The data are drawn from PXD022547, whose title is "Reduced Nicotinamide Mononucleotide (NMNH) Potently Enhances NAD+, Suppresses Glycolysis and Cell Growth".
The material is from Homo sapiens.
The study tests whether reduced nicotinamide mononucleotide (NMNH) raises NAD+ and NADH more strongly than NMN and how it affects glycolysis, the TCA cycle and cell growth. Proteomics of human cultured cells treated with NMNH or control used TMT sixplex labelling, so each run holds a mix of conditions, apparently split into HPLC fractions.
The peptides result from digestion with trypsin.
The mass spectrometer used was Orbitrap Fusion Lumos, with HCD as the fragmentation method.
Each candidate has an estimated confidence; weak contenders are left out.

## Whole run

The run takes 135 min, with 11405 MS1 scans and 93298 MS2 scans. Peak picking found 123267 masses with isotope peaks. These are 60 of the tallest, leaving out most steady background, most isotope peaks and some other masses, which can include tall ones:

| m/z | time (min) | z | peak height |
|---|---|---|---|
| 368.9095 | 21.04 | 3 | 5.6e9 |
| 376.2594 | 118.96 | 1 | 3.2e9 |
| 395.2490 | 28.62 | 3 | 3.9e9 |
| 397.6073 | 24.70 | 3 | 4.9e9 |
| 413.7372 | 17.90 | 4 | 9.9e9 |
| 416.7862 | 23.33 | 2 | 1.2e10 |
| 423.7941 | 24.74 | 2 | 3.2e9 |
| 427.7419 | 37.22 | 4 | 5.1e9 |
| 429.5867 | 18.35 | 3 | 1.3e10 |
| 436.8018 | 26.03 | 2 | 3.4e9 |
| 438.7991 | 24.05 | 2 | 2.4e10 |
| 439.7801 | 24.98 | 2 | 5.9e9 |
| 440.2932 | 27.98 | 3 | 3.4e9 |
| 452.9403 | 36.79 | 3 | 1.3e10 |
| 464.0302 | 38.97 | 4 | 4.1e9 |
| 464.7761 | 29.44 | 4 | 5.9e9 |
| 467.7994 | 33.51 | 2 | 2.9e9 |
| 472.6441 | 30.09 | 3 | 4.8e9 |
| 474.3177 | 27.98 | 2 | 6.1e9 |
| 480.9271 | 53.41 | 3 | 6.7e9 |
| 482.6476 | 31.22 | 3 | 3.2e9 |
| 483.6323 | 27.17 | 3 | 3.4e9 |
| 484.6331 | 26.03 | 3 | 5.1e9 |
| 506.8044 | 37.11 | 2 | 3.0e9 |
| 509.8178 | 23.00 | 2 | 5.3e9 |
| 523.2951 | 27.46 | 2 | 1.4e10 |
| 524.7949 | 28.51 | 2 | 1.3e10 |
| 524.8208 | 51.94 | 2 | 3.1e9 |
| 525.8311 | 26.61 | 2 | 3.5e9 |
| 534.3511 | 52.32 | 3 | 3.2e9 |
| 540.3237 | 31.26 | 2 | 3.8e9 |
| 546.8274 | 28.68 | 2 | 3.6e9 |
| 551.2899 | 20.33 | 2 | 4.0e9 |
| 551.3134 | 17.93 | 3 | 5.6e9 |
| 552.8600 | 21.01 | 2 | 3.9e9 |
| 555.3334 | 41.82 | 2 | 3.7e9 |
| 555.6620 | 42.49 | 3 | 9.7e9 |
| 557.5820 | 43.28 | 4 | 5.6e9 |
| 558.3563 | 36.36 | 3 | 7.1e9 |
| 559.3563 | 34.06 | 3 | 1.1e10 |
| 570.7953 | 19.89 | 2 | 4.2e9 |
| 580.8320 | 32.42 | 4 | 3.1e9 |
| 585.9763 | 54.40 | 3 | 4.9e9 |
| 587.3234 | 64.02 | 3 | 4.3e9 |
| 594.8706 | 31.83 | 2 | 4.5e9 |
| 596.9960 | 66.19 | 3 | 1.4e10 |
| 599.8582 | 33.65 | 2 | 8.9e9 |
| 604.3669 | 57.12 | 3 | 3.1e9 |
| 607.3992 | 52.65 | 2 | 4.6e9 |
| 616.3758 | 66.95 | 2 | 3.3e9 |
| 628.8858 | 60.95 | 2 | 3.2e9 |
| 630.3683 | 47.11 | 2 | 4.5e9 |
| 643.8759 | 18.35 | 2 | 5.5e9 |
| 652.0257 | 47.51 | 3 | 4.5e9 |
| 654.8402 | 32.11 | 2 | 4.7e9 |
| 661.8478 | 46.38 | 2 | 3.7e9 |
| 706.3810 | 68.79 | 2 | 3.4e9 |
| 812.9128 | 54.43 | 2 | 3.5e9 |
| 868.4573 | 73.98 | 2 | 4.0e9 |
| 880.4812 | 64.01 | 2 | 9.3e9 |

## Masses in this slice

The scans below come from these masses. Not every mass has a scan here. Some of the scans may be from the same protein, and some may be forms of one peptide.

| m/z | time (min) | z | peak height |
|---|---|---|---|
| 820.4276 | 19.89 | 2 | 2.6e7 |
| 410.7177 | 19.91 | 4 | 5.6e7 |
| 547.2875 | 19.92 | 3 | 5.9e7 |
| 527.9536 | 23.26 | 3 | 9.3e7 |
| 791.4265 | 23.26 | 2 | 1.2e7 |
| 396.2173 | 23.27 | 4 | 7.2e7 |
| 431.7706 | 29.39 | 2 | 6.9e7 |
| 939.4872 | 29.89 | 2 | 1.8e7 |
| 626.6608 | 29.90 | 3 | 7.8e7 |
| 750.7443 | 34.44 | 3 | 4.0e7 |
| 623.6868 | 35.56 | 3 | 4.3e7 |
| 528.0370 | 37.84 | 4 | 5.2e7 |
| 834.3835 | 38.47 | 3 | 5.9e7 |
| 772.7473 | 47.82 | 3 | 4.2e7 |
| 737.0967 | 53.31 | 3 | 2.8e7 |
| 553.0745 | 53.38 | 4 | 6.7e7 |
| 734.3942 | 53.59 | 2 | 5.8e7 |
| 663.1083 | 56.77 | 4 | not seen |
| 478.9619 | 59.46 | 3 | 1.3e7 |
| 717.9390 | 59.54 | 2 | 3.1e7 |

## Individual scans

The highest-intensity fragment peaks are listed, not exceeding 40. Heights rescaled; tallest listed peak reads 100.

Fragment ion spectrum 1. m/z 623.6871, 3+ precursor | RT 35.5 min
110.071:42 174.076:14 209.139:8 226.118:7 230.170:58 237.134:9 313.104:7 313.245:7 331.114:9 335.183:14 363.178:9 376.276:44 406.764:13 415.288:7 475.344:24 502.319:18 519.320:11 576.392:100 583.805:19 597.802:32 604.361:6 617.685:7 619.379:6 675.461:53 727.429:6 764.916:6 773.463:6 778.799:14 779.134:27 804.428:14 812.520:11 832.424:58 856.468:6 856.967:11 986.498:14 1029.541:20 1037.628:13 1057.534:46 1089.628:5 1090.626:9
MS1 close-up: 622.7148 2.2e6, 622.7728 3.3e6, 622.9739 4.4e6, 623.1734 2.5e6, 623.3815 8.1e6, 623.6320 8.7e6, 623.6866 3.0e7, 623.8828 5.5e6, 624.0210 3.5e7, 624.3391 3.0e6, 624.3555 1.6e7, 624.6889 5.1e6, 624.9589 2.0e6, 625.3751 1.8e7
Candidates, best first:
* (tmt)-EESGK(lac)PGAHVTVK(tmt), more likely than not, 75%
* another sequence or form, less likely, 25%
Protein: Heterogeneous nuclear ribonucleoproteins A2/B1 (HNRNPA2B1, P22626), if the peptide is right
Peaks accounted for:
110.071 42 imm H
174.076 14 none
209.139 8 internal HV-28
226.118 7 internal PGA
230.170 58 whole tag
237.134 9 internal HV
313.104 7 none
313.245 7 none
331.114 9 none
335.183 14 none
363.178 9 internal PGAH
376.276 44 y(1)
406.764 13 y(5)(2+)
415.288 7 none
475.344 24 y(2)
502.319 18 none
519.320 11 y(8)(2+)
576.392 100 y(3)
583.805 19 none
597.802 32 b(9)(2+)
604.361 6 none
617.685 7 precursor-18(3+)
619.379 6 y(9)(2+)
675.461 53 y(4)
727.429 6 none
764.916 6 none
773.463 6 none
778.799 14 none
779.134 27 none
804.428 14 a(5)
812.520 11 y(5)
832.424 58 b(5)
856.468 6 none
856.967 11 none
986.498 14 b(7)
1029.541 20 a(8)
1037.628 13 y(8)
1057.534 46 b(8)
1089.628 5 none
1090.626 9 none

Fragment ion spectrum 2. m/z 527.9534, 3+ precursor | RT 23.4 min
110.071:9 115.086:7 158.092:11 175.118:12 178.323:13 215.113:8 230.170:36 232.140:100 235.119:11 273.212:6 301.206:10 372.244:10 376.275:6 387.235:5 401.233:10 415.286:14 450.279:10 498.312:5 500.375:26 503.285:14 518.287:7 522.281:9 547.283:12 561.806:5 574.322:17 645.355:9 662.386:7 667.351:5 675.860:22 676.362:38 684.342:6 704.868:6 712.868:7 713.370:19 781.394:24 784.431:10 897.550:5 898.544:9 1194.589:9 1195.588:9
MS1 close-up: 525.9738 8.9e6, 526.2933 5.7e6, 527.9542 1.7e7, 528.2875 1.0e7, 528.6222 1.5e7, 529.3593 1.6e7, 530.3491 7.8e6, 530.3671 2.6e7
Candidates, best first:
* (tmt)-AAMAARPHSIDGR, almost certain, 99%
Protein: Heterogeneous nuclear ribonucleoproteins A2/B1 (HNRNPA2B1, P22626)
Peaks accounted for:
110.071 9 imm H
115.086 7 none
158.092 11 y(1)-17
175.118 12 y(1)
178.323 13 none
215.113 8 y(2)-17
230.170 36 whole tag
232.140 100 y(2)
235.119 11 internal PH
273.212 6 a(1)
301.206 10 b(1)
372.244 10 b(2)
376.275 6 none
387.235 5 none
401.233 10 b(6)(2+)
415.286 14 none
450.279 10 none
498.312 5 none
500.375 26 none
503.285 14 b(3)
518.287 7 b(8)(2+)
522.281 9 precursor-17(3+)
547.283 12 y(5)
561.806 5 b(9)(2+)
574.322 17 b(4)
645.355 9 b(5)
662.386 7 none
667.351 5 b(11)-17(2+)
675.860 22 b(11)(2+)
676.362 38 none
684.342 6 y(6)
704.868 6 none
712.868 7 none
713.370 19 none
781.394 24 y(7)
784.431 10 b(6)-17
897.550 5 none
898.544 9 none
1194.589 9 none
1195.588 9 none

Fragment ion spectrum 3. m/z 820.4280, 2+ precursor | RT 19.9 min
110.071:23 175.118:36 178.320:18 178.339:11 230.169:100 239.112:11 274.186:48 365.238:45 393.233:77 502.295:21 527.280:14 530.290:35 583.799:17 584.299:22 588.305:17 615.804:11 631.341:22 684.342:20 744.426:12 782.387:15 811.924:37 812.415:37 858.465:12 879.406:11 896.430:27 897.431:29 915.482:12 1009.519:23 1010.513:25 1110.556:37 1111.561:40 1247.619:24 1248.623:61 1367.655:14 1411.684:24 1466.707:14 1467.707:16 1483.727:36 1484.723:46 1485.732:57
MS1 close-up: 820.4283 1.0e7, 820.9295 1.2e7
Candidates, best first:
* (tmt)-YHTINGHNAEVR, almost certain, 99%
Protein: Heterogeneous nuclear ribonucleoproteins A2/B1 (HNRNPA2B1, P22626)
Peaks accounted for:
110.071 23 imm H
175.118 36 y(1)
178.320 18 none
178.339 11 none
230.169 100 whole tag
239.112 11 internal HT
274.186 48 y(2)
365.238 45 a(1)
393.233 77 b(1)
502.295 21 a(2)
527.280 14 none
530.290 35 b(2)
583.799 17 b(8)(2+)
584.299 22 b(8)(2+)+i
588.305 17 y(5)
615.804 11 y(11)-17(2+)
631.341 22 b(3)
684.342 20 none
744.426 12 b(4)
782.387 15 y(7)
811.924 37 none
812.415 37 none
858.465 12 b(5)
879.406 11 y(8)-17
896.430 27 y(8)
897.431 29 y(8)+i
915.482 12 b(6)
1009.519 23 y(9)
1010.513 25 y(9)+i
1110.556 37 y(10)
1111.561 40 y(10)+i
1247.619 24 y(11)
1248.623 61 none
1367.655 14 none
1411.684 24 none
1466.707 14 none
1467.707 16 none
1483.727 36 none
1484.723 46 none
1485.732 57 none

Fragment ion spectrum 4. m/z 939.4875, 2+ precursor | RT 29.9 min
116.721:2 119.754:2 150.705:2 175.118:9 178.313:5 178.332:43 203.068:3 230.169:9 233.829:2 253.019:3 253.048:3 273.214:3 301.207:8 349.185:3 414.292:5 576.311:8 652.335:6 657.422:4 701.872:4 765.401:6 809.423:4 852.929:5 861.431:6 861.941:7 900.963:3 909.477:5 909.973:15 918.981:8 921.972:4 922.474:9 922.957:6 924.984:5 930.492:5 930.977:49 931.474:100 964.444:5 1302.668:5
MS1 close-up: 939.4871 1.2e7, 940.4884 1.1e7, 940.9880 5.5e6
Candidates, best first:
* (tmt)-ALSRQEMQEVQSSR, almost certain, 99%
Protein: Heterogeneous nuclear ribonucleoproteins A2/B1 (HNRNPA2B1, P22626)
Peaks accounted for:
116.721 2 none
119.754 2 none
150.705 2 none
175.118 9 y(1)
178.313 5 none
178.332 43 none
203.068 3 none
230.169 9 whole tag
233.829 2 none
253.019 3 none
253.048 3 none
273.214 3 a(1)
301.207 8 b(1)
349.185 3 y(3)
414.292 5 b(2)
576.311 8 y(5)
652.335 6 none
657.422 4 b(4)
701.872 4 none
765.401 6 b(11)(2+)
809.423 4 none
852.929 5 none
861.431 6 none
861.941 7 none
900.963 3 none
909.477 5 none
909.973 15 none
918.981 8 none
921.972 4 none
922.474 9 none
922.957 6 none
924.984 5 none
930.492 5 precursor-18(2+)
930.977 49 precursor-17(2+)
931.474 100 precursor-17(2+)+i
964.444 5 y(8)
1302.668 5 b(9)

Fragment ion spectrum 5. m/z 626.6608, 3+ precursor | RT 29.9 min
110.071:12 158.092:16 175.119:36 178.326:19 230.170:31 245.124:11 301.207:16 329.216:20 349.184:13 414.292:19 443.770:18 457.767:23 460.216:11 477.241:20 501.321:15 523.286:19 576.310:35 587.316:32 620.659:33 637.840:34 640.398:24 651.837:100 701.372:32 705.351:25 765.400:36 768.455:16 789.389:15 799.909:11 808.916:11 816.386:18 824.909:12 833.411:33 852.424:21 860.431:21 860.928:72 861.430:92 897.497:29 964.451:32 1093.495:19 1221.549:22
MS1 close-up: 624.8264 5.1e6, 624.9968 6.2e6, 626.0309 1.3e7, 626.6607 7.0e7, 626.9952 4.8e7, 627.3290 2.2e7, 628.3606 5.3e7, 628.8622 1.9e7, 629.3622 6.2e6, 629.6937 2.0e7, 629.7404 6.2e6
Same neutral mass as scan 4, in a different charge state and at about the same time. Recurring here: that scan's b(1), b(2), b(11)(2+), y(1), y(3), y(5) and y(8).
Candidates, best first:
* (tmt)-ALSRQEMQEVQSSR, almost certain, 99%
Protein: Heterogeneous nuclear ribonucleoproteins A2/B1 (HNRNPA2B1, P22626)
Peaks accounted for:
110.071 12 none
158.092 16 y(1)-17
175.119 36 y(1)
178.326 19 none
230.170 31 whole tag
245.124 11 y(2)-17
301.207 16 b(1)
329.216 20 b(4)(2+)
349.184 13 y(3)
414.292 19 b(2)
443.770 18 none
457.767 23 b(6)(2+)
460.216 11 y(4)-17
477.241 20 y(4)
501.321 15 b(3)
523.286 19 b(7)(2+)
576.310 35 y(5)
587.316 32 b(8)(2+)
620.659 33 precursor-18(3+)
637.840 34 none
640.398 24 b(4)-17
651.837 100 b(9)(2+)
701.372 32 b(10)(2+)
705.351 25 y(6)
765.400 36 b(11)(2+)
768.455 16 b(5)-17
789.389 15 y(13)(2+)
799.909 11 b(12)-18(2+)
808.916 11 b(12)(2+)
816.386 18 y(7)-17
824.909 12 none
833.411 33 y(7)
852.424 21 none
860.431 21 none
860.928 72 none
861.430 92 none
897.497 29 b(6)-17
964.451 32 y(8)
1093.495 19 y(9)
1221.549 22 y(10)

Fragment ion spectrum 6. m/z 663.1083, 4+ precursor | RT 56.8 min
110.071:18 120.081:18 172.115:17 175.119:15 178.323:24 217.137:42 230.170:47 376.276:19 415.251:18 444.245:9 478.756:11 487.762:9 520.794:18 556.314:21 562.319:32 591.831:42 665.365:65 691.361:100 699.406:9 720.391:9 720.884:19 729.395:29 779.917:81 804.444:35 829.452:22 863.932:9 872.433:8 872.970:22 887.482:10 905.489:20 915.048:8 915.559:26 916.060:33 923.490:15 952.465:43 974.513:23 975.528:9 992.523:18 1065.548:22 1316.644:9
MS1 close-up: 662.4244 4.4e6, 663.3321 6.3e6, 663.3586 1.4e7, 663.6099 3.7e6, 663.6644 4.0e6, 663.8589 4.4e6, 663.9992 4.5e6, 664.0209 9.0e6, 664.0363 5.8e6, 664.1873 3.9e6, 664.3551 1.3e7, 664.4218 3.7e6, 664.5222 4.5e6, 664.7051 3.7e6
Candidates, best first:
* (tmt)-ANFELTSVTQFAAHQENK(tmt)R, almost certain, 99%
Protein: DCC-interacting protein 13-beta (APPL2, Q8NEU8)
Peaks accounted for:
110.071 18 imm H
120.081 18 imm F
172.115 17 none
175.119 15 y(1)
178.323 24 none
217.137 42 none
230.170 47 whole tag
376.276 19 none
415.251 18 b(2)
444.245 9 none
478.756 11 none
487.762 9 none
520.794 18 y(6)(2+)
556.314 21 y(7)(2+)
562.319 32 b(3)
591.831 42 y(8)(2+)
665.365 65 y(9)(2+)
691.361 100 b(4)
699.406 9 none
720.391 9 y(10)-18(2+)
720.884 19 y(10)-17(2+)
729.395 29 y(10)(2+)
779.917 81 y(11)(2+)
804.444 35 b(5)
829.452 22 y(12)(2+)
863.932 9 none
872.433 8 none
872.970 22 y(13)(2+)
887.482 10 b(6)-18
905.489 20 b(6)
915.048 8 none
915.559 26 none
916.060 33 none
923.490 15 y(14)(2+)
952.465 43 none
974.513 23 b(7)-18
975.528 9 none
992.523 18 b(7)
1065.548 22 none
1316.644 9 none

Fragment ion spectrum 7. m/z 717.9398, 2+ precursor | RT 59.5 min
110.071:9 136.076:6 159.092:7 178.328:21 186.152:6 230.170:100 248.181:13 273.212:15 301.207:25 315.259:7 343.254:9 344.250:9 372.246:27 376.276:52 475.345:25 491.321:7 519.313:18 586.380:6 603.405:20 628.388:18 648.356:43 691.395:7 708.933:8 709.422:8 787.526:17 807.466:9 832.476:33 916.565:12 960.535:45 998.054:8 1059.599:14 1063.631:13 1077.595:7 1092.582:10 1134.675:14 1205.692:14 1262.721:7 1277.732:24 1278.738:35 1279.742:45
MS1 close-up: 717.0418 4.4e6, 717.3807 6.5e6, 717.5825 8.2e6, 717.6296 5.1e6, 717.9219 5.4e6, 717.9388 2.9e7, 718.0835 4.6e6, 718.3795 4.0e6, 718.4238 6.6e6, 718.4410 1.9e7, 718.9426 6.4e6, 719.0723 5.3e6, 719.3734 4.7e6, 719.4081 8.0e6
Candidates, best first:
* (tmt)-AAFEALQVK(tmt), almost certain, 99%
Protein: E3 ubiquitin-protein ligase LRSAM1 (LRSAM1, Q6UWE0)
Peaks accounted for:
110.071 9 none
136.076 6 none
159.092 7 none
178.328 21 none
186.152 6 none
230.170 100 whole tag
248.181 13 none
273.212 15 a(1)
301.207 25 b(1)
315.259 7 none
343.254 9 none
344.250 9 a(2)
372.246 27 b(2)
376.276 52 y(1)
475.345 25 y(2)
491.321 7 a(3)
519.313 18 b(3)
586.380 6 y(3)-17
603.405 20 y(3)
628.388 18 none
648.356 43 b(4)
691.395 7 none
708.933 8 precursor-18(2+)
709.422 8 precursor-17(2+)
787.526 17 y(5)
807.466 9 none
832.476 33 b(6)
916.565 12 y(6)
960.535 45 b(7)
998.054 8 none
1059.599 14 b(8)
1063.631 13 y(7)
1077.595 7 none
1092.582 10 none
1134.675 14 y(8)
1205.692 14 none
1262.721 7 none
1277.732 24 none
1278.738 35 none
1279.742 45 none

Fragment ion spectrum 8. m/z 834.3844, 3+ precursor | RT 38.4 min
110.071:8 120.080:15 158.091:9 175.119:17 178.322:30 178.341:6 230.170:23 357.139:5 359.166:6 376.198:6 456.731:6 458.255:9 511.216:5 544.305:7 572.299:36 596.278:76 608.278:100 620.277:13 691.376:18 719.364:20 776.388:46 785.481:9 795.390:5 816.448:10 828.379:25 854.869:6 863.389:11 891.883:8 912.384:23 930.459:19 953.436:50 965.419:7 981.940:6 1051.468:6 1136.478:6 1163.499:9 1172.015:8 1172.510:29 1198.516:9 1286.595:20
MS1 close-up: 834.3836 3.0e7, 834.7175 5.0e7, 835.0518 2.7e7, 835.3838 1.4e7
Candidates, best first:
* (tmt)-GGGGNFGPGPGSN(deam)FRGGSDGYGSGR, highly likely, 90%
Protein: Heterogeneous nuclear ribonucleoproteins A2/B1 (HNRNPA2B1, P22626)
Peaks accounted for:
110.071 8 none
120.080 15 imm F
158.091 9 y(1)-17
175.119 17 y(1)
178.322 30 none
178.341 6 none
230.170 23 whole tag
357.139 5 internal PGSN(deam)
359.166 6 y(4)-17
376.198 6 y(4)
456.731 6 none
458.255 9 b(4)
511.216 5 internal PGPGSN(deam)
544.305 7 a(5)
572.299 36 b(5)
596.278 76 y(6)
608.278 100 y(12)(2+)
620.277 13 none
691.376 18 a(6)
719.364 20 b(6)
776.388 46 b(7)
785.481 9 none
795.390 5 b(15)(2+)
816.448 10 none
828.379 25 precursor-18(3+)
854.869 6 y(18)-17(2+)
863.389 11 y(18)(2+)
891.883 8 y(19)(2+)
912.384 23 y(10)
930.459 19 b(9)
953.436 50 b(19)(2+)
965.419 7 y(20)(2+)
981.940 6 b(20)(2+)
1051.468 6 y(11)-17
1136.478 6 none
1163.499 9 none
1172.015 8 none
1172.510 29 none
1198.516 9 y(12)-17
1286.595 20 b(13)

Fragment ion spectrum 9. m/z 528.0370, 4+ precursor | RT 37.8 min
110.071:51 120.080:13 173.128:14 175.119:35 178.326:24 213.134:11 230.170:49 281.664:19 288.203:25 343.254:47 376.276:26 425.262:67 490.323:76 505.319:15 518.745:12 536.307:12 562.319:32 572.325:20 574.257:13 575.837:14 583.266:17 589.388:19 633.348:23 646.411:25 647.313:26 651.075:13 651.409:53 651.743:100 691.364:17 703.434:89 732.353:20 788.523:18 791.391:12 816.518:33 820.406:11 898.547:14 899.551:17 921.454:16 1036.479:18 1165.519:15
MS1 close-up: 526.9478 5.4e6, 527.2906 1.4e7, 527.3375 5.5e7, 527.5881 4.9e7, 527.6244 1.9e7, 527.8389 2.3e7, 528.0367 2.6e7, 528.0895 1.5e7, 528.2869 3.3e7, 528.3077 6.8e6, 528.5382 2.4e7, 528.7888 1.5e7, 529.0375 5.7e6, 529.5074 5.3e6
Candidates, best first:
* IFVGGIK(tmt)EDTEEHHLR, about even, 50%
* LFVGGIK(tmt)EDTEEHHLR, about even, 50%
Protein: Heterogeneous nuclear ribonucleoproteins A2/B1 (HNRNPA2B1, P22626) (or a close relative)
Peaks accounted for (top candidate):
110.071 51 imm H
120.080 13 imm F
173.128 14 none
175.119 35 y(1)
178.326 24 none
213.134 11 y(3)(2+)
230.170 49 whole tag
281.664 19 y(4)(2+)
288.203 25 y(2)
343.254 47 none
376.276 26 none
425.262 67 y(3)
490.323 76 none
505.319 15 none
518.745 12 y(8)(2+)
536.307 12 none
562.319 32 y(4)
572.325 20 none
574.257 13 y(9)-18(2+)
575.837 14 none
583.266 17 y(9)(2+)
589.388 19 none
633.348 23 none
646.411 25 none
647.313 26 none
651.075 13 none
651.409 53 none
651.743 100 none
691.364 17 y(5)
703.434 89 none
732.353 20 none
788.523 18 none
791.391 12 none
816.518 33 none
820.406 11 y(6)
898.547 14 none
899.551 17 none
921.454 16 y(7)
1036.479 18 y(8)
1165.519 15 y(9)

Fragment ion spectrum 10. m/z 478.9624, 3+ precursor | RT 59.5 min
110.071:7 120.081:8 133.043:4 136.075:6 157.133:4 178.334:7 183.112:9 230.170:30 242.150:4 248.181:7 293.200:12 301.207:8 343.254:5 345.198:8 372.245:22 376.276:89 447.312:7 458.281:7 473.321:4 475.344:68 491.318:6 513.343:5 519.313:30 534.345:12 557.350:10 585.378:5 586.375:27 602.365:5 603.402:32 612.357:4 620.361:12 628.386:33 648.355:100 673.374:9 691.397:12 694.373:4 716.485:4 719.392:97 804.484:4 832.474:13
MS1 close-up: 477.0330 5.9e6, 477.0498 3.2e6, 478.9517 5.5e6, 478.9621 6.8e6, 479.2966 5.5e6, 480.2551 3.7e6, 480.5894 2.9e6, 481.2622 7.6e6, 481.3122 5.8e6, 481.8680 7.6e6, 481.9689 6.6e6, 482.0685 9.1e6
The same neutral mass as scan 7, in a different charge state and at about the same time. The peaks in common include scan 7's b(1), b(2), b(3), b(4), b(6), y(1), y(2) and y(3).
Candidates, best first:
* (tmt)-AAFEALQVK(tmt), almost certain, 99%
Protein: E3 ubiquitin-protein ligase LRSAM1 (LRSAM1, Q6UWE0)
Peaks accounted for:
110.071 7 none
120.081 8 imm F
133.043 4 none
136.075 6 none
157.133 4 none
178.334 7 none
183.112 9 none
230.170 30 whole tag
242.150 4 internal LQ
248.181 7 none
293.200 12 none
301.207 8 b(1)
343.254 5 none
345.198 8 none
372.245 22 b(2)
376.276 89 y(1)
447.312 7 none
458.281 7 none
473.321 4 none
475.344 68 y(2)
491.318 6 a(3)
513.343 5 none
519.313 30 b(3)
534.345 12 none
557.350 10 none
585.378 5 none
586.375 27 y(3)-17
602.365 5 none
603.402 32 y(3)
612.357 4 none
620.361 12 a(4)
628.386 33 none
648.355 100 b(4)
673.374 9 none
691.397 12 a(5)
694.373 4 none
716.485 4 y(4)
719.392 97 b(5)
804.484 4 a(6)
832.474 13 b(6)

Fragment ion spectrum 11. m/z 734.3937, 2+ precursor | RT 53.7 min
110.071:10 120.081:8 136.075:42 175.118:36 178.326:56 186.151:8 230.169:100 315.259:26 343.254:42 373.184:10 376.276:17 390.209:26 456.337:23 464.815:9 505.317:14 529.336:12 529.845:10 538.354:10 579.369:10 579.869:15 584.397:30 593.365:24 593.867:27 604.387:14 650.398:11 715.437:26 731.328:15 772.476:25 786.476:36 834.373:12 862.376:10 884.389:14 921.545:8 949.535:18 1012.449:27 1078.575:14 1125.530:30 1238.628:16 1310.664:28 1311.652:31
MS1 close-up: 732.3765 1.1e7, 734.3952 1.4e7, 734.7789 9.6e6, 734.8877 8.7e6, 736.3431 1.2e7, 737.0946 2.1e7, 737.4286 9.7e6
Candidates, best first:
* (tmt)-LIQMAYESQR, almost certain, 99%
Protein: E3 ubiquitin-protein ligase LRSAM1 (LRSAM1, Q6UWE0)
Peaks accounted for:
110.071 10 none
120.081 8 none
136.075 42 imm Y
175.118 36 y(1)
178.326 56 none
186.151 8 none
230.169 100 whole tag
315.259 26 a(1)
343.254 42 b(1)
373.184 10 y(3)-17
376.276 17 none
390.209 26 y(3)
456.337 23 b(2)
464.815 9 none
505.317 14 none
529.336 12 none
529.845 10 none
538.354 10 none
579.369 10 none
579.869 15 none
584.397 30 b(3)
593.365 24 none
593.867 27 none
604.387 14 none
650.398 11 none
715.437 26 b(4)
731.328 15 none
772.476 25 none
786.476 36 b(5)
834.373 12 none
862.376 10 none
884.389 14 y(7)
921.545 8 a(6)
949.535 18 b(6)
1012.449 27 y(8)
1078.575 14 b(7)
1125.530 30 y(9)
1238.628 16 none
1310.664 28 none
1311.652 31 none

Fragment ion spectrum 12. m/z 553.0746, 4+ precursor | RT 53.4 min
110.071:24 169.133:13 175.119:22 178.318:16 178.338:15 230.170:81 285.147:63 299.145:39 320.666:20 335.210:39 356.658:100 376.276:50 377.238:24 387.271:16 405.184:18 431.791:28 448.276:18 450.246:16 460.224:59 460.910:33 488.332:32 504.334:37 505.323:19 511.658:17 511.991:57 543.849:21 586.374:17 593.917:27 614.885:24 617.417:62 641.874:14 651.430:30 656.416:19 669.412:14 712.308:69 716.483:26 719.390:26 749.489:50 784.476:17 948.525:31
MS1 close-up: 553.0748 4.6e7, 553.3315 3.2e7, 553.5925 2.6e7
Candidates, best first:
* (tmt)-DDHDPVDK(tmt)IVLQK(tmt), almost certain, 99%
Protein: Heterogeneous nuclear ribonucleoproteins A2/B1 (HNRNPA2B1, P22626)
Peaks accounted for:
110.071 24 imm H
169.133 13 none
175.119 22 none
178.318 16 none
178.338 15 none
230.170 81 whole tag
285.147 63 none
299.145 39 b(3)(2+)
320.666 20 none
335.210 39 none
356.658 100 b(4)(2+)
376.276 50 y(1)
377.238 24 none
387.271 16 none
405.184 18 b(5)(2+)
431.791 28 none
448.276 18 none
450.246 16 none
460.224 59 b(2)
460.910 33 b(8)(3+)
488.332 32 none
504.334 37 y(2)
505.323 19 none
511.658 17 none
511.991 57 none
543.849 21 none
586.374 17 internal DK(tmt)I
593.917 27 y(6)(2+)
614.885 24 none
617.417 62 y(3)
641.874 14 none
651.430 30 y(7)(2+)
656.416 19 none
669.412 14 internal PVDK(tmt)
712.308 69 b(4)
716.483 26 y(4)
719.390 26 none
749.489 50 y(9)(2+)
784.476 17 none
948.525 31 none

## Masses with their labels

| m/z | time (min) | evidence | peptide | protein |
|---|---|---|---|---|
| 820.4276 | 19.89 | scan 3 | (tmt)-YHTINGHNAEVR | HNRNPA2B1 |
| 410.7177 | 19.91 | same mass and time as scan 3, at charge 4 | (tmt)-YHTINGHNAEVR | HNRNPA2B1 |
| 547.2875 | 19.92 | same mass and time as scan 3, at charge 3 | (tmt)-YHTINGHNAEVR | HNRNPA2B1 |
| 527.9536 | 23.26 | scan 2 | (tmt)-AAMAARPHSIDGR | HNRNPA2B1 |
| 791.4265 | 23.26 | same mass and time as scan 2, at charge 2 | (tmt)-AAMAARPHSIDGR | HNRNPA2B1 |
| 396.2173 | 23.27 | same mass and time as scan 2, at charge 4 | (tmt)-AAMAARPHSIDGR | HNRNPA2B1 |
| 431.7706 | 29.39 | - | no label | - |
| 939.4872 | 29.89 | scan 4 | (tmt)-ALSRQEMQEVQSSR | HNRNPA2B1 |
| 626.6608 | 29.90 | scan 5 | (tmt)-ALSRQEMQEVQSSR | HNRNPA2B1 |
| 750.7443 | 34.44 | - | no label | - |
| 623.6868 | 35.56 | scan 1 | (tmt)-EESGK(lac)PGAHVTVK(tmt) (uncertain) | HNRNPA2B1, if the peptide is right |
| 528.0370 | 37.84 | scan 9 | IFVGGIK(tmt)EDTEEHHLR (I or L uncertain) | HNRNPA2B1 (or a close relative) |
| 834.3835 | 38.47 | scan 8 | (tmt)-GGGGNFGPGPGSN(deam)FRGGSDGYGSGR | HNRNPA2B1 |
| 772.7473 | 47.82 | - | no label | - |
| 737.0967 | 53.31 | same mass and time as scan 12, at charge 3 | (tmt)-DDHDPVDK(tmt)IVLQK(tmt) | HNRNPA2B1 |
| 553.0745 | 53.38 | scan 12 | (tmt)-DDHDPVDK(tmt)IVLQK(tmt) | HNRNPA2B1 |
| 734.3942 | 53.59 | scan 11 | (tmt)-LIQMAYESQR | LRSAM1 |
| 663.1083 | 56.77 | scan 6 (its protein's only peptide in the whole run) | (tmt)-ANFELTSVTQFAAHQENK(tmt)R | APPL2 (rests on one peptide) |
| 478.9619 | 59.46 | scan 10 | (tmt)-AAFEALQVK(tmt) | LRSAM1 |
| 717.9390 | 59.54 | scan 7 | (tmt)-AAFEALQVK(tmt) | LRSAM1 |

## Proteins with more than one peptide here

- Scans 2, 3, 4, 5, 8, 9 and 12: 6 peptides of Heterogeneous nuclear ribonucleoproteins A2/B1 (HNRNPA2B1, P22626). These scans cover residues 77-89, 114-129, 161-185, 187-200 and 214-238 of its 353 residues. 1 of the peptides could also come from a close relative. Scan 1 may belong here too.
- Scans 7, 10 and 11: 2 peptides of E3 ubiquitin-protein ligase LRSAM1 (LRSAM1, Q6UWE0). These scans cover residues 401-410 and 455-463 of its 723 residues.